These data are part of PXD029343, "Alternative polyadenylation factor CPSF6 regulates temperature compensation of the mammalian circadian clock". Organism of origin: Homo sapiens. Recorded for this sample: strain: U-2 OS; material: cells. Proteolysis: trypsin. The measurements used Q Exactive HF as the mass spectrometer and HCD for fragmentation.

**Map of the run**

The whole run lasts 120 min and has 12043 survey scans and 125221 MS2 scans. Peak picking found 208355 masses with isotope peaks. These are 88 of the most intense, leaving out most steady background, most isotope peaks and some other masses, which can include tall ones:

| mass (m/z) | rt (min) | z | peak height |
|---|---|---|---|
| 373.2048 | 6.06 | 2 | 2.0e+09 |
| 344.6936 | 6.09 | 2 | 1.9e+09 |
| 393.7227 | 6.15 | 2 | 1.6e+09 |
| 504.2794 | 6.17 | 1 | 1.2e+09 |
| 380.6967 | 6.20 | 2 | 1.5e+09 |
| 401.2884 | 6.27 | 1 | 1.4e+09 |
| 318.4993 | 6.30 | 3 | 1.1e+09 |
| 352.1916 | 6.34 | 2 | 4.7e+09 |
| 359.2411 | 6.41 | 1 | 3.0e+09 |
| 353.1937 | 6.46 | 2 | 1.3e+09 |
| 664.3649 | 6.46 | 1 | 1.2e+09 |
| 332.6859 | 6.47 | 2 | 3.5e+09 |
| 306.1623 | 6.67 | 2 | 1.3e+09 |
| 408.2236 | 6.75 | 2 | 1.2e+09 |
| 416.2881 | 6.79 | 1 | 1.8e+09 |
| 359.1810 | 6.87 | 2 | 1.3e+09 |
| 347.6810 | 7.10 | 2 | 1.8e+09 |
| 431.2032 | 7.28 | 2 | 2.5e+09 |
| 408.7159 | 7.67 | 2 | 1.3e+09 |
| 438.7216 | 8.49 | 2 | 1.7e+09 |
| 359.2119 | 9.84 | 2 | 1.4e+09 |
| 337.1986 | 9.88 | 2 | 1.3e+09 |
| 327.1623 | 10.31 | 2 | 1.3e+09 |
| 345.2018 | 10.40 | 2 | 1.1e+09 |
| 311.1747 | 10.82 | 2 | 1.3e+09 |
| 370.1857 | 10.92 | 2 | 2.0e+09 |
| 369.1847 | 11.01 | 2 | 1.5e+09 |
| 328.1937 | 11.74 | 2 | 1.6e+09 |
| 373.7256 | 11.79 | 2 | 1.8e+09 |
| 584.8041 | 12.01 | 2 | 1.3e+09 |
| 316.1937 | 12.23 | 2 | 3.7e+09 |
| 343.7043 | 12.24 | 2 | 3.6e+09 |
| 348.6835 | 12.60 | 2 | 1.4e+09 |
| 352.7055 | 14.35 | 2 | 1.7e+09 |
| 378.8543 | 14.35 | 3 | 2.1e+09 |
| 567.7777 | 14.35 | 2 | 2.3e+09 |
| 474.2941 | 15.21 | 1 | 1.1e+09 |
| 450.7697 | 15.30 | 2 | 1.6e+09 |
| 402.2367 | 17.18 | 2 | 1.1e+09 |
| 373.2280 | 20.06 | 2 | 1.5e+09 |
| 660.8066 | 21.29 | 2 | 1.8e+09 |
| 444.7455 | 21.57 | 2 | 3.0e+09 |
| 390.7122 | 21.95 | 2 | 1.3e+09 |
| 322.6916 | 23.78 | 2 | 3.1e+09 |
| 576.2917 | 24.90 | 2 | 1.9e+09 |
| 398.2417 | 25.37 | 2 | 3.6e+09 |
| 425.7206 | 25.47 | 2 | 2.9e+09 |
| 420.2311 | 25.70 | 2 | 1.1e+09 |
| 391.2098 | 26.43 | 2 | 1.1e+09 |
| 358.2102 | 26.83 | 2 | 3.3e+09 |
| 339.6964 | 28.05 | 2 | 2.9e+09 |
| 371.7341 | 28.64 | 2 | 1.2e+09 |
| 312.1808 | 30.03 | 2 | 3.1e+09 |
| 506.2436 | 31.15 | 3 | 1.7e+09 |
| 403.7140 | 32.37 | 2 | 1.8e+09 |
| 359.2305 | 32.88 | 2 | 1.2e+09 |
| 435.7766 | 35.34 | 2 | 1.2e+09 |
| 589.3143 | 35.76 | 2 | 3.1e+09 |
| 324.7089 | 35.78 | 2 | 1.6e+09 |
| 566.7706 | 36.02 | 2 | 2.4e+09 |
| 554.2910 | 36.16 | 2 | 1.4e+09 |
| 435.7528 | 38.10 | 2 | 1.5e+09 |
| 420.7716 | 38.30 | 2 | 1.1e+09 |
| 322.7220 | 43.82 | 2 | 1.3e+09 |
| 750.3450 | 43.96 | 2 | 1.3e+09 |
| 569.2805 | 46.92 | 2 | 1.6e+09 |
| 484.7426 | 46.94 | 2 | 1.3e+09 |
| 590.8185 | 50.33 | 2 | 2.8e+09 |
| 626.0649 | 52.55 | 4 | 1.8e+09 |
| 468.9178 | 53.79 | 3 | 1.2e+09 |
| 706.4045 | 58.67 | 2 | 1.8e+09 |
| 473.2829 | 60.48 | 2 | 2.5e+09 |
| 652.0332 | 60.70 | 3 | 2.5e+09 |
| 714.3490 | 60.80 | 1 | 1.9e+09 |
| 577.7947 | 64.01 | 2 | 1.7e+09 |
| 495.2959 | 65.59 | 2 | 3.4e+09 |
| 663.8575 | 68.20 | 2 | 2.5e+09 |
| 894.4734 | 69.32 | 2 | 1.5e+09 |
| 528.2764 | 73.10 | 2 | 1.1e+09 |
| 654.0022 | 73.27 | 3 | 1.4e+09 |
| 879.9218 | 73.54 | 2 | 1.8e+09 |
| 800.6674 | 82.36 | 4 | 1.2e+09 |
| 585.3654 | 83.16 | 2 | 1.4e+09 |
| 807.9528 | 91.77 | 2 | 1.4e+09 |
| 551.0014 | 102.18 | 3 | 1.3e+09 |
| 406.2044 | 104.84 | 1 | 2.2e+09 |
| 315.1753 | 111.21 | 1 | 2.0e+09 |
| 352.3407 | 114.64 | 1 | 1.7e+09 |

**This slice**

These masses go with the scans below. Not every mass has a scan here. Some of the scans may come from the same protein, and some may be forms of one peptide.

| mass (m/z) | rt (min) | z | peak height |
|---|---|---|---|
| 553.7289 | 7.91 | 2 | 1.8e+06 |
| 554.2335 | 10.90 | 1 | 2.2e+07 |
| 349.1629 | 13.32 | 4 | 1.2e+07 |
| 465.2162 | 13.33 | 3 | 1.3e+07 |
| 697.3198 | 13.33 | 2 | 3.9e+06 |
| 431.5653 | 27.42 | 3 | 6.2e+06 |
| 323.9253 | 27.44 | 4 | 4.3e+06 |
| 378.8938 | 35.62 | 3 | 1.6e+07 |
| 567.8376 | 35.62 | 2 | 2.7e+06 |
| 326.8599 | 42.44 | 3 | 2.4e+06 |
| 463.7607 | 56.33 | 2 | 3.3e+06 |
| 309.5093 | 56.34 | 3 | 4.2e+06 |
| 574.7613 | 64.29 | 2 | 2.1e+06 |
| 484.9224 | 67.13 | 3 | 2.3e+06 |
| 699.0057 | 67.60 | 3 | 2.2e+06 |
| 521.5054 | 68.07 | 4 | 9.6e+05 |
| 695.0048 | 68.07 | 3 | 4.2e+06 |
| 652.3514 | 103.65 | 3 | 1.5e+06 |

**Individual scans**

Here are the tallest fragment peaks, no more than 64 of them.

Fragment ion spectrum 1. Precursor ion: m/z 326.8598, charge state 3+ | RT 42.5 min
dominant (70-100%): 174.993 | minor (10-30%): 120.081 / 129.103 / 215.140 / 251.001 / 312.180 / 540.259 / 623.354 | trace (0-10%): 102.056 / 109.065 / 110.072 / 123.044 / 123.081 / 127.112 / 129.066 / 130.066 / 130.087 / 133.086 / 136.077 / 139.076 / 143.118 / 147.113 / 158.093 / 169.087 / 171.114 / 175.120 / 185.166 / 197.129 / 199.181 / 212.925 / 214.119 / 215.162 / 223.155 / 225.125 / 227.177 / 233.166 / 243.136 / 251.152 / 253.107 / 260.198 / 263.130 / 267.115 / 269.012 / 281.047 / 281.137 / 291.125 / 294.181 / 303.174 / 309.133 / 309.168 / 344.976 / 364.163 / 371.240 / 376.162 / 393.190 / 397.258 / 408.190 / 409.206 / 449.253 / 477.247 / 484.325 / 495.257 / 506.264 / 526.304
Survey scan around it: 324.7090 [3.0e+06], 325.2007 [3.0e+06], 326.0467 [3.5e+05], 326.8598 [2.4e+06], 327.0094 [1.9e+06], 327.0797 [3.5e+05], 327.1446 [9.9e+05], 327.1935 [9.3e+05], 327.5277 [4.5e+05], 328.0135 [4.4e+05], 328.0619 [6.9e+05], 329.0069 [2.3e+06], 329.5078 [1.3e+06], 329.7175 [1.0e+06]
Matches: {"LELPEHLK": "99%"}
Annotation: 215.14 -> a2, 623.35 -> y5, 312.18 -> y5^2, 129.10 -> y1-H2O, 110.07 -> Imm-H, 364.16 -> int(PEH), 147.11 -> y1, 397.26 -> y3, 130.09 -> y1-NH3, 477.25 -> int(LPEH), 243.14 -> b2, 102.06 -> Imm-E, 260.20 -> y2, 526.30 -> y4, 303.17 -> y5-H2O^2, 225.13 -> b2-H2O

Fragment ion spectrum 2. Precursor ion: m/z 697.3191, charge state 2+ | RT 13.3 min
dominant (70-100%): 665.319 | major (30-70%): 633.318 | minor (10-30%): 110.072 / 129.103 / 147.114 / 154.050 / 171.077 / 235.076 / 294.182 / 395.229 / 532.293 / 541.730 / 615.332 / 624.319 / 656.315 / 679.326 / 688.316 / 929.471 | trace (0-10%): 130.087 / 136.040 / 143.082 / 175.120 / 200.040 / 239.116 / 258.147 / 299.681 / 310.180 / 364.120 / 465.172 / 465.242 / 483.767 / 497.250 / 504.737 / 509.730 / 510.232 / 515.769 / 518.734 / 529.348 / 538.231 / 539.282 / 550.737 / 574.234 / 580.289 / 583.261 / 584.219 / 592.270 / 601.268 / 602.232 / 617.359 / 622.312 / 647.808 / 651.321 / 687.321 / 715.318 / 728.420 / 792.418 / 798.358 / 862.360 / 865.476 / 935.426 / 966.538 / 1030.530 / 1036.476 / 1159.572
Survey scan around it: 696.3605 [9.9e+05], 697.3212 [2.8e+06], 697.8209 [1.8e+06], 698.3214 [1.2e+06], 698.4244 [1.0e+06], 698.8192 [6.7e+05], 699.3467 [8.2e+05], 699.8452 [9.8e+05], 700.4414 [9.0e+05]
Matches: {"SM[Oxidation]ETHIM[Oxidation]HTFK": "99%"}
Annotation: 294.18 -> y2, 147.11 -> y1, 679.33 -> y5, 129.10 -> y1-H2O, 235.08 -> b2, 688.32 -> p-H2O^2, 395.23 -> y3, 110.07 -> Imm-H, 929.47 -> y7, 615.33 -> y5-CH4SO, 171.08 -> b2-CH4SO, 532.29 -> y4, 541.73 -> b9-H2O^2, 602.23 -> b5, 715.32 -> b6, 792.42 -> y6, 865.48 -> y7-CH4SO, 538.23 -> b5-CH4SO, 651.32 -> b6-CH4SO, 550.74 -> b9^2, 130.09 -> y1-NH3, 728.42 -> y6-CH4SO, 1030.53 -> y8, 862.36 -> b7, 798.36 -> b7-CH4SO, 515.77 -> y8^2, 364.12 -> b3, 687.32 -> a6, 580.29 -> y9^2, 1159.57 -> y9, 465.24 -> y7^2, 574.23 -> a5, 465.17 -> b4, 584.22 -> b5-H2O, 483.77 -> y8-CH4SO^2

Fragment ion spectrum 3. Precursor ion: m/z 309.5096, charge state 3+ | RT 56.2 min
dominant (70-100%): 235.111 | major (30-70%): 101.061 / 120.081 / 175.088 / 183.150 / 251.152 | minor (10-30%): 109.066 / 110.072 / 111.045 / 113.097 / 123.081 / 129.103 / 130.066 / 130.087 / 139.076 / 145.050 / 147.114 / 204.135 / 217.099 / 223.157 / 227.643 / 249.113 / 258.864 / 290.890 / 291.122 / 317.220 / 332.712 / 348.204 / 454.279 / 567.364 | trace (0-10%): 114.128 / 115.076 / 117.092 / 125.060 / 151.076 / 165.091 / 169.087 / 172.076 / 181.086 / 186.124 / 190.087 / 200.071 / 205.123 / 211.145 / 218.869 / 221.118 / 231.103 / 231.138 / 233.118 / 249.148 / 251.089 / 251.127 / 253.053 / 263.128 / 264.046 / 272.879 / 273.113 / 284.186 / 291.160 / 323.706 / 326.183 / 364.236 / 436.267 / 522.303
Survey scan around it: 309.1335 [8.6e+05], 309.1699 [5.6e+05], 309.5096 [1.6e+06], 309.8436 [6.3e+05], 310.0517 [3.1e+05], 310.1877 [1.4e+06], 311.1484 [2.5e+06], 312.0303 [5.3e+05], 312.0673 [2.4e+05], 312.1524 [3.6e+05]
Matches: {"DFPLHLGK": "99%"}
Annotation: 235.11 -> a2, 120.08 -> Imm-F, 110.07 -> Imm-H, 454.28 -> y4, 332.71 -> y6^2, 317.22 -> y3, 567.36 -> y5, 129.10 -> y1-H2O, 204.14 -> y2, 130.09 -> y1-NH3, 227.64 -> y4^2, 147.11 -> y1, 348.20 -> int(PLH), 364.24 -> int(LHL), 284.19 -> y5^2, 436.27 -> y4-H2O, 186.12 -> y2-H2O

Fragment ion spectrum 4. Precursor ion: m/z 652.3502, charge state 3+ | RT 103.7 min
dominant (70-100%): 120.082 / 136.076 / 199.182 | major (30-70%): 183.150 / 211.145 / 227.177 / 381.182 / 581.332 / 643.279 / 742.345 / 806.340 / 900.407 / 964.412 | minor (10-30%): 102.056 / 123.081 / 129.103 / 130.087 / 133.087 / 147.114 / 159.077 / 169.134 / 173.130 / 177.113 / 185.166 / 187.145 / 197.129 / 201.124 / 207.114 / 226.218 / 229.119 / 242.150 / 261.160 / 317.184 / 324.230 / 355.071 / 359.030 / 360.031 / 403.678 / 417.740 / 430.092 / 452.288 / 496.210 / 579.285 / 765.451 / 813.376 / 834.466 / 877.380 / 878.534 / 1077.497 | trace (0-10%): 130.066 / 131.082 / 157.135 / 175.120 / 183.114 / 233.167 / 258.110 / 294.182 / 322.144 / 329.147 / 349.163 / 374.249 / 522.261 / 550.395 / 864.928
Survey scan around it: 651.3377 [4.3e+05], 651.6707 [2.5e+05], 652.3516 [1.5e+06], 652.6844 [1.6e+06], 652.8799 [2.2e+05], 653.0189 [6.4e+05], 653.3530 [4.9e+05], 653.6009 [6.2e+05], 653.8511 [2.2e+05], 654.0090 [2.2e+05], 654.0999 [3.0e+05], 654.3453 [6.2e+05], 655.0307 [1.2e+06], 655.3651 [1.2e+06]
Matches: {"LLPLLQEALSAYFDSM[Oxidation]K": "99%"}
Annotation: 199.18 -> a2, 136.08 -> Imm-Y, 120.08 -> Imm-F, 806.34 -> y6, 227.18 -> b2, 643.28 -> y5, 742.35 -> y6-CH4SO, 211.15 -> int(LP), 964.41 -> y8, 581.33 -> int(PLLQE), 381.18 -> y3, 183.15 -> int(LP-CO), 496.21 -> y4, 129.10 -> y1-H2O, 452.29 -> int(PLLQ), 324.23 -> b3, 877.38 -> y7, 147.11 -> y1, 102.06 -> Imm-E, 201.12 -> int(LS), 813.38 -> y7-CH4SO, 242.15 -> int(LQ), 130.09 -> y1-NH3, 1077.50 -> y9, 159.08 -> int(SA), 878.53 -> b8, 403.68 -> y6^2, 317.18 -> y3-CH4SO, 173.13 -> int(LS-CO), 329.15 -> int(QEA), 131.08 -> int(SA-CO), 183.11 -> int(LS-H2O), 258.11 -> int(QE), 322.14 -> y5^2, 550.40 -> b5, 864.93 -> y15^2

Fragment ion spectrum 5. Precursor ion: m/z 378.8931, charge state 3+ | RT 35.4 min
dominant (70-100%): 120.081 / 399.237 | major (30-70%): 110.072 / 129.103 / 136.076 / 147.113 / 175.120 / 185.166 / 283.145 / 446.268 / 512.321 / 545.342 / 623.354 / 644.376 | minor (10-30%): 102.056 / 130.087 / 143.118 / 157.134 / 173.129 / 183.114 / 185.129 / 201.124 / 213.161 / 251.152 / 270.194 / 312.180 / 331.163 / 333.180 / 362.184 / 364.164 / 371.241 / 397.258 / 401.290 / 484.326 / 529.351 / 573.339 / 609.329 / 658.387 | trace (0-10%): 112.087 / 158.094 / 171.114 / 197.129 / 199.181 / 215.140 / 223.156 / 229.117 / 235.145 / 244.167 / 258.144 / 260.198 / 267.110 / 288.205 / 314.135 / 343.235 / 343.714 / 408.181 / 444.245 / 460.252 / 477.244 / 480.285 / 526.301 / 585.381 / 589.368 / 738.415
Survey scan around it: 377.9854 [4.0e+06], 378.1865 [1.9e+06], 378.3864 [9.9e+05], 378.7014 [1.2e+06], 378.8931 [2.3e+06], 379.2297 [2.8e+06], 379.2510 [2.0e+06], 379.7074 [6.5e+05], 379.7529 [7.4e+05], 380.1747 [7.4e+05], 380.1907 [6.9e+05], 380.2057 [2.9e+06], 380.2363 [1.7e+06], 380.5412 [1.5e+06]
Compared with scan 1, this peptide measures about 156.10 Da heavier. Shared peaks include scan 1's y1, y2, y3, y4, y5 and y5^2. Moved by the same mass: that scan's b2 to 399.24 (b3 here).
Matches: {"RLELPEHLK": "99%"}
Annotation: 399.24 -> b3, 147.11 -> y1, 129.10 -> y1-H2O, 110.07 -> Imm-H, 623.35 -> y5, 512.32 -> b4, 130.09 -> y1-NH3, 270.19 -> b2, 312.18 -> y5^2, 371.24 -> a3, 364.16 -> int(PEH), 102.06 -> Imm-E, 397.26 -> y3, 484.33 -> a4, 526.30 -> y4, 260.20 -> y2, 477.24 -> int(LPEH), 112.09 -> Imm-R-NH3, 738.42 -> b6

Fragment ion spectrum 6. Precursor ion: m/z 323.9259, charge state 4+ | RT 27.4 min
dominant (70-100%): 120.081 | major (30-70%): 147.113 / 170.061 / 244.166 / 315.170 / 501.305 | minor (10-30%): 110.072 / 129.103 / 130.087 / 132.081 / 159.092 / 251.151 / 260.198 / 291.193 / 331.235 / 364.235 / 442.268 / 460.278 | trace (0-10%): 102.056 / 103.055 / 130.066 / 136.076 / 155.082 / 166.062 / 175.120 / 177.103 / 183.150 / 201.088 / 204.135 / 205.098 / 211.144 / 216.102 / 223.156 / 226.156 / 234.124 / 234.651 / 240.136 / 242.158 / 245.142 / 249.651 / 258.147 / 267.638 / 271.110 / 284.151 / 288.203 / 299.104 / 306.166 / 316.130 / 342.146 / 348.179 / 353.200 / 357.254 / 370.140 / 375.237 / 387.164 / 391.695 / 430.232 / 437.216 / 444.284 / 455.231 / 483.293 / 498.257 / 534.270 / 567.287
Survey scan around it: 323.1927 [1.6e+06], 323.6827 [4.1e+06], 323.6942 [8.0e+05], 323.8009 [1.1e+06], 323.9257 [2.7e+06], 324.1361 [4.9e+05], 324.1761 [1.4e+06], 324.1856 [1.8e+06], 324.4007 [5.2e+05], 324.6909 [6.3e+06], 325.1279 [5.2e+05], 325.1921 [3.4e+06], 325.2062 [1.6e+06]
Matches: {"LHIFSGAHGPEK": "99%"}
Annotation: 120.08 -> Imm-F, 147.11 -> y1, 129.10 -> y1-H2O, 251.15 -> b2, 130.09 -> y1-NH3, 110.07 -> Imm-H, 364.24 -> b3, 430.23 -> y4, 130.07 -> y2-NH3^2, 223.16 -> a2, 284.15 -> y5^2, 391.70 -> y8^2, 102.06 -> Imm-E, 348.18 -> y7^2, 258.15 -> y2-H2O, 567.29 -> y5

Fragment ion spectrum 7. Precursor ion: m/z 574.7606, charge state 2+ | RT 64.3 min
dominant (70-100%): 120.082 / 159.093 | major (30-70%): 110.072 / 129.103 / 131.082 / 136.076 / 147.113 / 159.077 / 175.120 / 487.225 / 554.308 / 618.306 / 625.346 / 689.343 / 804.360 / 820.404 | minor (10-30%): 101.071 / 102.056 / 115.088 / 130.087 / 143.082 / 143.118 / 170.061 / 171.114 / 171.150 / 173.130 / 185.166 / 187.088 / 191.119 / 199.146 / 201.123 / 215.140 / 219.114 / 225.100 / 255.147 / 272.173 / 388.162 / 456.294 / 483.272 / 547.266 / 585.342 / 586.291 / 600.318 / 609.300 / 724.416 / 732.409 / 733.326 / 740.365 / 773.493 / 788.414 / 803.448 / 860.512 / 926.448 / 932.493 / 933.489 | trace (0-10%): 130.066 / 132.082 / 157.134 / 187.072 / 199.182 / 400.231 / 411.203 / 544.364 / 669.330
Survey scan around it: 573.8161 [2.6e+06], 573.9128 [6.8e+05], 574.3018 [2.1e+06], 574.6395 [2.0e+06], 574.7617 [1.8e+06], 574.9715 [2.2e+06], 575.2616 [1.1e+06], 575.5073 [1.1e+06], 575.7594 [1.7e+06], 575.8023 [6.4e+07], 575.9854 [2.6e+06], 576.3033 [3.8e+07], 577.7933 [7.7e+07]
Matches: {"SAWAM[Oxidation]YFEK": "99%"}
Annotation: 120.08 -> Imm-F, 159.09 -> Imm-W, 136.08 -> Imm-Y, 131.08 -> a2, 147.11 -> y1, 159.08 -> b2, 804.36 -> y6, 129.10 -> y1-H2O, 740.37 -> y6-CH4SO, 102.06 -> Imm-E, 130.09 -> y1-NH3, 926.45 -> y7-CH4SO, 733.33 -> y5, 586.29 -> y4, 669.33 -> y5-CH4SO
Likely co-fragmented peptide: SHYVLYGLVAAM[Oxidation]QPR (3+, m/z 574.30): 175.12 -> y1, 225.10 -> b2, 272.17 -> y2, 388.16 -> b3, 400.23 -> y3, 547.27 -> y4, 600.32 -> b5, 618.31 -> y5, 689.34 -> y6, 788.41 -> y7, 820.40 -> b7, 933.49 -> b8

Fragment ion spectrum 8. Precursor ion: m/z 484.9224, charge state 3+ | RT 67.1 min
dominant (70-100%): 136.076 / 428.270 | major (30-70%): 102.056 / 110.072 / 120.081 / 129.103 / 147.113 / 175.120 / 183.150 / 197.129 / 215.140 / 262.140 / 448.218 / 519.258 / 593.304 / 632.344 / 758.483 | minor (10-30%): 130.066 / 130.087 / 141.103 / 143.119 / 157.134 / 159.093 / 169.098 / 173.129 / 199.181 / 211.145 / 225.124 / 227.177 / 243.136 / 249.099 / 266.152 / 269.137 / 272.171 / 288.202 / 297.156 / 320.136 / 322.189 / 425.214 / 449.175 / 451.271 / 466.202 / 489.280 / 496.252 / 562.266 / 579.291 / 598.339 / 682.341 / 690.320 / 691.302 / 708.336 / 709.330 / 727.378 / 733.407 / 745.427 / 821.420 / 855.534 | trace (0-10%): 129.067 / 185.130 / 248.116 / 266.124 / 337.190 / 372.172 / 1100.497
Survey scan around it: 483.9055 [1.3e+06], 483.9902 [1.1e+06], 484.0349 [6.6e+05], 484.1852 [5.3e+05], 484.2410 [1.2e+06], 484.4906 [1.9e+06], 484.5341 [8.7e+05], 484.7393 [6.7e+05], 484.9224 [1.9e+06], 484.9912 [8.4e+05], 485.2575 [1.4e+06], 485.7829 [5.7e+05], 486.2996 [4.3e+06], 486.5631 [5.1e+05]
Matches: {"QHAEIEILAWDK": "99%"}
Annotation: 519.26 -> y4, 129.10 -> y1-H2O, 102.06 -> Imm-E, 632.34 -> y5, 147.11 -> y1, 448.22 -> y3, 262.14 -> y2, 110.07 -> Imm-H, 708.34 -> b6, 449.18 -> b4-NH3, 159.09 -> Imm-W, 130.09 -> y1-NH3, 466.20 -> b4, 579.29 -> b5, 691.30 -> b6-NH3, 690.32 -> b6-H2O, 249.10 -> b2-NH3, 821.42 -> b7, 745.43 -> y6, 562.27 -> b5-NH3, 320.14 -> b3-NH3, 248.12 -> b2-H2O, 266.12 -> b2

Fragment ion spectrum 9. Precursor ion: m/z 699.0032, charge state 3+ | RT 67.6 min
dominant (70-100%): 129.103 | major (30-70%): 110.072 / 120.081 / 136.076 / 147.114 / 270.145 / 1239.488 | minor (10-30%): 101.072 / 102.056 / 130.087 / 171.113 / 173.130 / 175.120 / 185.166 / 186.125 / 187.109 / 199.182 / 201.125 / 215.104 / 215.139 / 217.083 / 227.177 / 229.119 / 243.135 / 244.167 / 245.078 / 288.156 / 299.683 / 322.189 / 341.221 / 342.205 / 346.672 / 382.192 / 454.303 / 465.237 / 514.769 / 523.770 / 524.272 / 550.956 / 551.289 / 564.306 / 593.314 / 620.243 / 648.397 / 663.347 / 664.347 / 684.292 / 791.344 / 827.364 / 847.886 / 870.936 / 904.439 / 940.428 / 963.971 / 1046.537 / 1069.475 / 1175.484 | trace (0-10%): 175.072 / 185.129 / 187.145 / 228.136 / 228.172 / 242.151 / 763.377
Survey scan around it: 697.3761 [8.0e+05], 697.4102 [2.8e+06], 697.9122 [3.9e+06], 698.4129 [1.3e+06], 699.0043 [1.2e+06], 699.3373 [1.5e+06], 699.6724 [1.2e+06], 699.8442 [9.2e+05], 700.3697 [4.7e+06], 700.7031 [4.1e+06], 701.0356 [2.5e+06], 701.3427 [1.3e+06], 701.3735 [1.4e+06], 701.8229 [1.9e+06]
Matches: {"SSILLDVKPW[Dioxidation]DDETDMAK": "20%", "SSILLDVKPWDDETDM[Dioxidation]AK": "15%", "something unlisted": "65%"}
These differ only in where the modification sits.
Annotation for the first candidate: 129.10 -> y1-H2O, 1239.49 -> y10, 270.15 -> b3-H2O, 147.11 -> y1, 288.16 -> b3, 620.24 -> y10^2, 201.13 -> y2-NH3, 342.21 -> int(LLD), 684.29 -> y11^2, 102.06 -> Imm-E, 130.09 -> y1-NH3, 791.34 -> y13^2, 847.89 -> y14^2, 175.07 -> b2

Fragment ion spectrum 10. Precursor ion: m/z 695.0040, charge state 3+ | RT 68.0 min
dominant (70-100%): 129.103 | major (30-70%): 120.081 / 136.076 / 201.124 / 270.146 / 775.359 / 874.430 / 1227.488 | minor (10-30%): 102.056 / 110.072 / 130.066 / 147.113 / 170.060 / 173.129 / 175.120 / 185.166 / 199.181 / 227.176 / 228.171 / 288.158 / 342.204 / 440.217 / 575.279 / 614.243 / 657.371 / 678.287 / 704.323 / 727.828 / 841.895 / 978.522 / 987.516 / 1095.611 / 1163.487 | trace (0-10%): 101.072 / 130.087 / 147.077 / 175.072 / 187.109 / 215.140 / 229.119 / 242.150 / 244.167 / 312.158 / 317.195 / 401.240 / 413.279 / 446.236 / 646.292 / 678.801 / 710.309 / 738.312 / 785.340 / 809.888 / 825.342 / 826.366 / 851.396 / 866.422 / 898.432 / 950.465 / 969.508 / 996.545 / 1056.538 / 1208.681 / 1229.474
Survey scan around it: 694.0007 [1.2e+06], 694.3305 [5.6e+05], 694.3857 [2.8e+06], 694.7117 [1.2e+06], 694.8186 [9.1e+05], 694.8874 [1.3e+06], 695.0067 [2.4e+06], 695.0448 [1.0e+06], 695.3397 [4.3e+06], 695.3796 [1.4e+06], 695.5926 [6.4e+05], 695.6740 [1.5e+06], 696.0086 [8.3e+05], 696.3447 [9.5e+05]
Matches: {"SSILLDVKPW[Trp->Kynurenin]DDETDM[Oxidation]AK": "85%", "something unlisted": "15%"}
Annotation: 129.10 -> y1-H2O, 1227.49 -> y10, 270.15 -> b3-H2O, 201.12 -> y2-NH3, 288.16 -> b3, 1163.49 -> y10-CH4SO, 342.20 -> int(LLD), 147.11 -> y1, 678.29 -> y11^2, 102.06 -> Imm-E, 841.90 -> y14^2, 614.24 -> y10^2, 727.83 -> y12^2, 898.43 -> y15^2, 130.09 -> y1-NH3, 809.89 -> y14-CH4SO^2, 646.29 -> y11-CH4SO^2, 147.08 -> a2, 175.07 -> b2, 401.24 -> b4, 851.40 -> b15-NH3^2, 710.31 -> y6, 785.34 -> y13^2, 825.34 -> y7

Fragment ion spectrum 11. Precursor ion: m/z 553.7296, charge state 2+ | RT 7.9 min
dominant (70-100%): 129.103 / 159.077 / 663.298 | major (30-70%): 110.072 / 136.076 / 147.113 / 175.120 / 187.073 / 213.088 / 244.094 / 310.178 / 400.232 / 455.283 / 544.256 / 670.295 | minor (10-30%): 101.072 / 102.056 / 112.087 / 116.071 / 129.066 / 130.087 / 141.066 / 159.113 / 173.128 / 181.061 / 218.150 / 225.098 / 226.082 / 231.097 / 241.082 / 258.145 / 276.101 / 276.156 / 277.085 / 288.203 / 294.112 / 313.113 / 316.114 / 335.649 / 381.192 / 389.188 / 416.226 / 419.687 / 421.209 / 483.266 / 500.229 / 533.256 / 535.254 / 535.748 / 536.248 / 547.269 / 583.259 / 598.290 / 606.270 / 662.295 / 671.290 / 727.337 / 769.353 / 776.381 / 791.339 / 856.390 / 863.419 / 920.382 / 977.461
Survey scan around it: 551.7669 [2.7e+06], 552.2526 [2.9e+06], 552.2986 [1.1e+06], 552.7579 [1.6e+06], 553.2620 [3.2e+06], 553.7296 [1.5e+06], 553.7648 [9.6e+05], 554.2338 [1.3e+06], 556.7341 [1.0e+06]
Matches: {"DAEEDM[Oxidation]PQR": "99%"}
Annotation: 159.08 -> a2, 175.12 -> y1, 400.23 -> y3, 187.07 -> b2, 727.34 -> y6-CH4SO, 791.34 -> y6, 102.06 -> Imm-E, 662.30 -> y5, 101.07 -> Imm-Q, 547.27 -> y4, 920.38 -> y7, 112.09 -> Imm-R-NH3, 316.11 -> b3

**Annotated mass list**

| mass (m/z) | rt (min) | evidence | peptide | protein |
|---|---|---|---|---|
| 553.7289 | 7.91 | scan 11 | DAEEDM[Oxidation]PQR | MDC1 |
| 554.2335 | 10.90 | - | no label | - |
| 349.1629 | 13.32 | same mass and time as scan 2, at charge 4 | SM[Oxidation]ETHIM[Oxidation]HTFK | RFK |
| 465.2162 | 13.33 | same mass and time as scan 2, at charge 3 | SM[Oxidation]ETHIM[Oxidation]HTFK | RFK |
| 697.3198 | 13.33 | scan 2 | SM[Oxidation]ETHIM[Oxidation]HTFK | RFK |
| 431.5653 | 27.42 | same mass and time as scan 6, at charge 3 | LHIFSGAHGPEK | MDC1 |
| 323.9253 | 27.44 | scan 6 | LHIFSGAHGPEK | MDC1 |
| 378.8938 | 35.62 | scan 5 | RLELPEHLK | RFK |
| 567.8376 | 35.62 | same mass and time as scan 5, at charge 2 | RLELPEHLK | RFK |
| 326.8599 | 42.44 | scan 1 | LELPEHLK | RFK |
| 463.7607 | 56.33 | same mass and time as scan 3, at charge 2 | DFPLHLGK | MDC1 |
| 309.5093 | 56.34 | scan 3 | DFPLHLGK | MDC1 |
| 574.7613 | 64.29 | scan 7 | SAWAM[Oxidation]YFEK | LSG1 |
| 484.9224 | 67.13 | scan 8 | QHAEIEILAWDK | MDC1 |
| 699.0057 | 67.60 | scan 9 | SSILLDVKPW[Dioxidation]DDETDMAK (only a guess) | EEF1B2, if the peptide is right |
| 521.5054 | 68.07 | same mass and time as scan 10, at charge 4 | SSILLDVKPW[Trp->Kynurenin]DDETDM[Oxidation]AK | EEF1B2 |
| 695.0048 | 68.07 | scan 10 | SSILLDVKPW[Trp->Kynurenin]DDETDM[Oxidation]AK | EEF1B2 |
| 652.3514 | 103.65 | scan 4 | LLPLLQEALSAYFDSM[Oxidation]K | PRUNE1 |

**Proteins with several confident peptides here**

- Scans 1, 2 and 5: 3 peptides of Riboflavin kinase (RFK, Q969G6). These scans cover residues 77-87 and 129-137 of its 155 residues.
- Scans 3, 6, 8 and 11: 4 peptides of Mediator of DNA damage checkpoint protein 1 (MDC1, Q14676). These scans cover residues 34-53, 74-85 and 430-438 of its 2089 residues.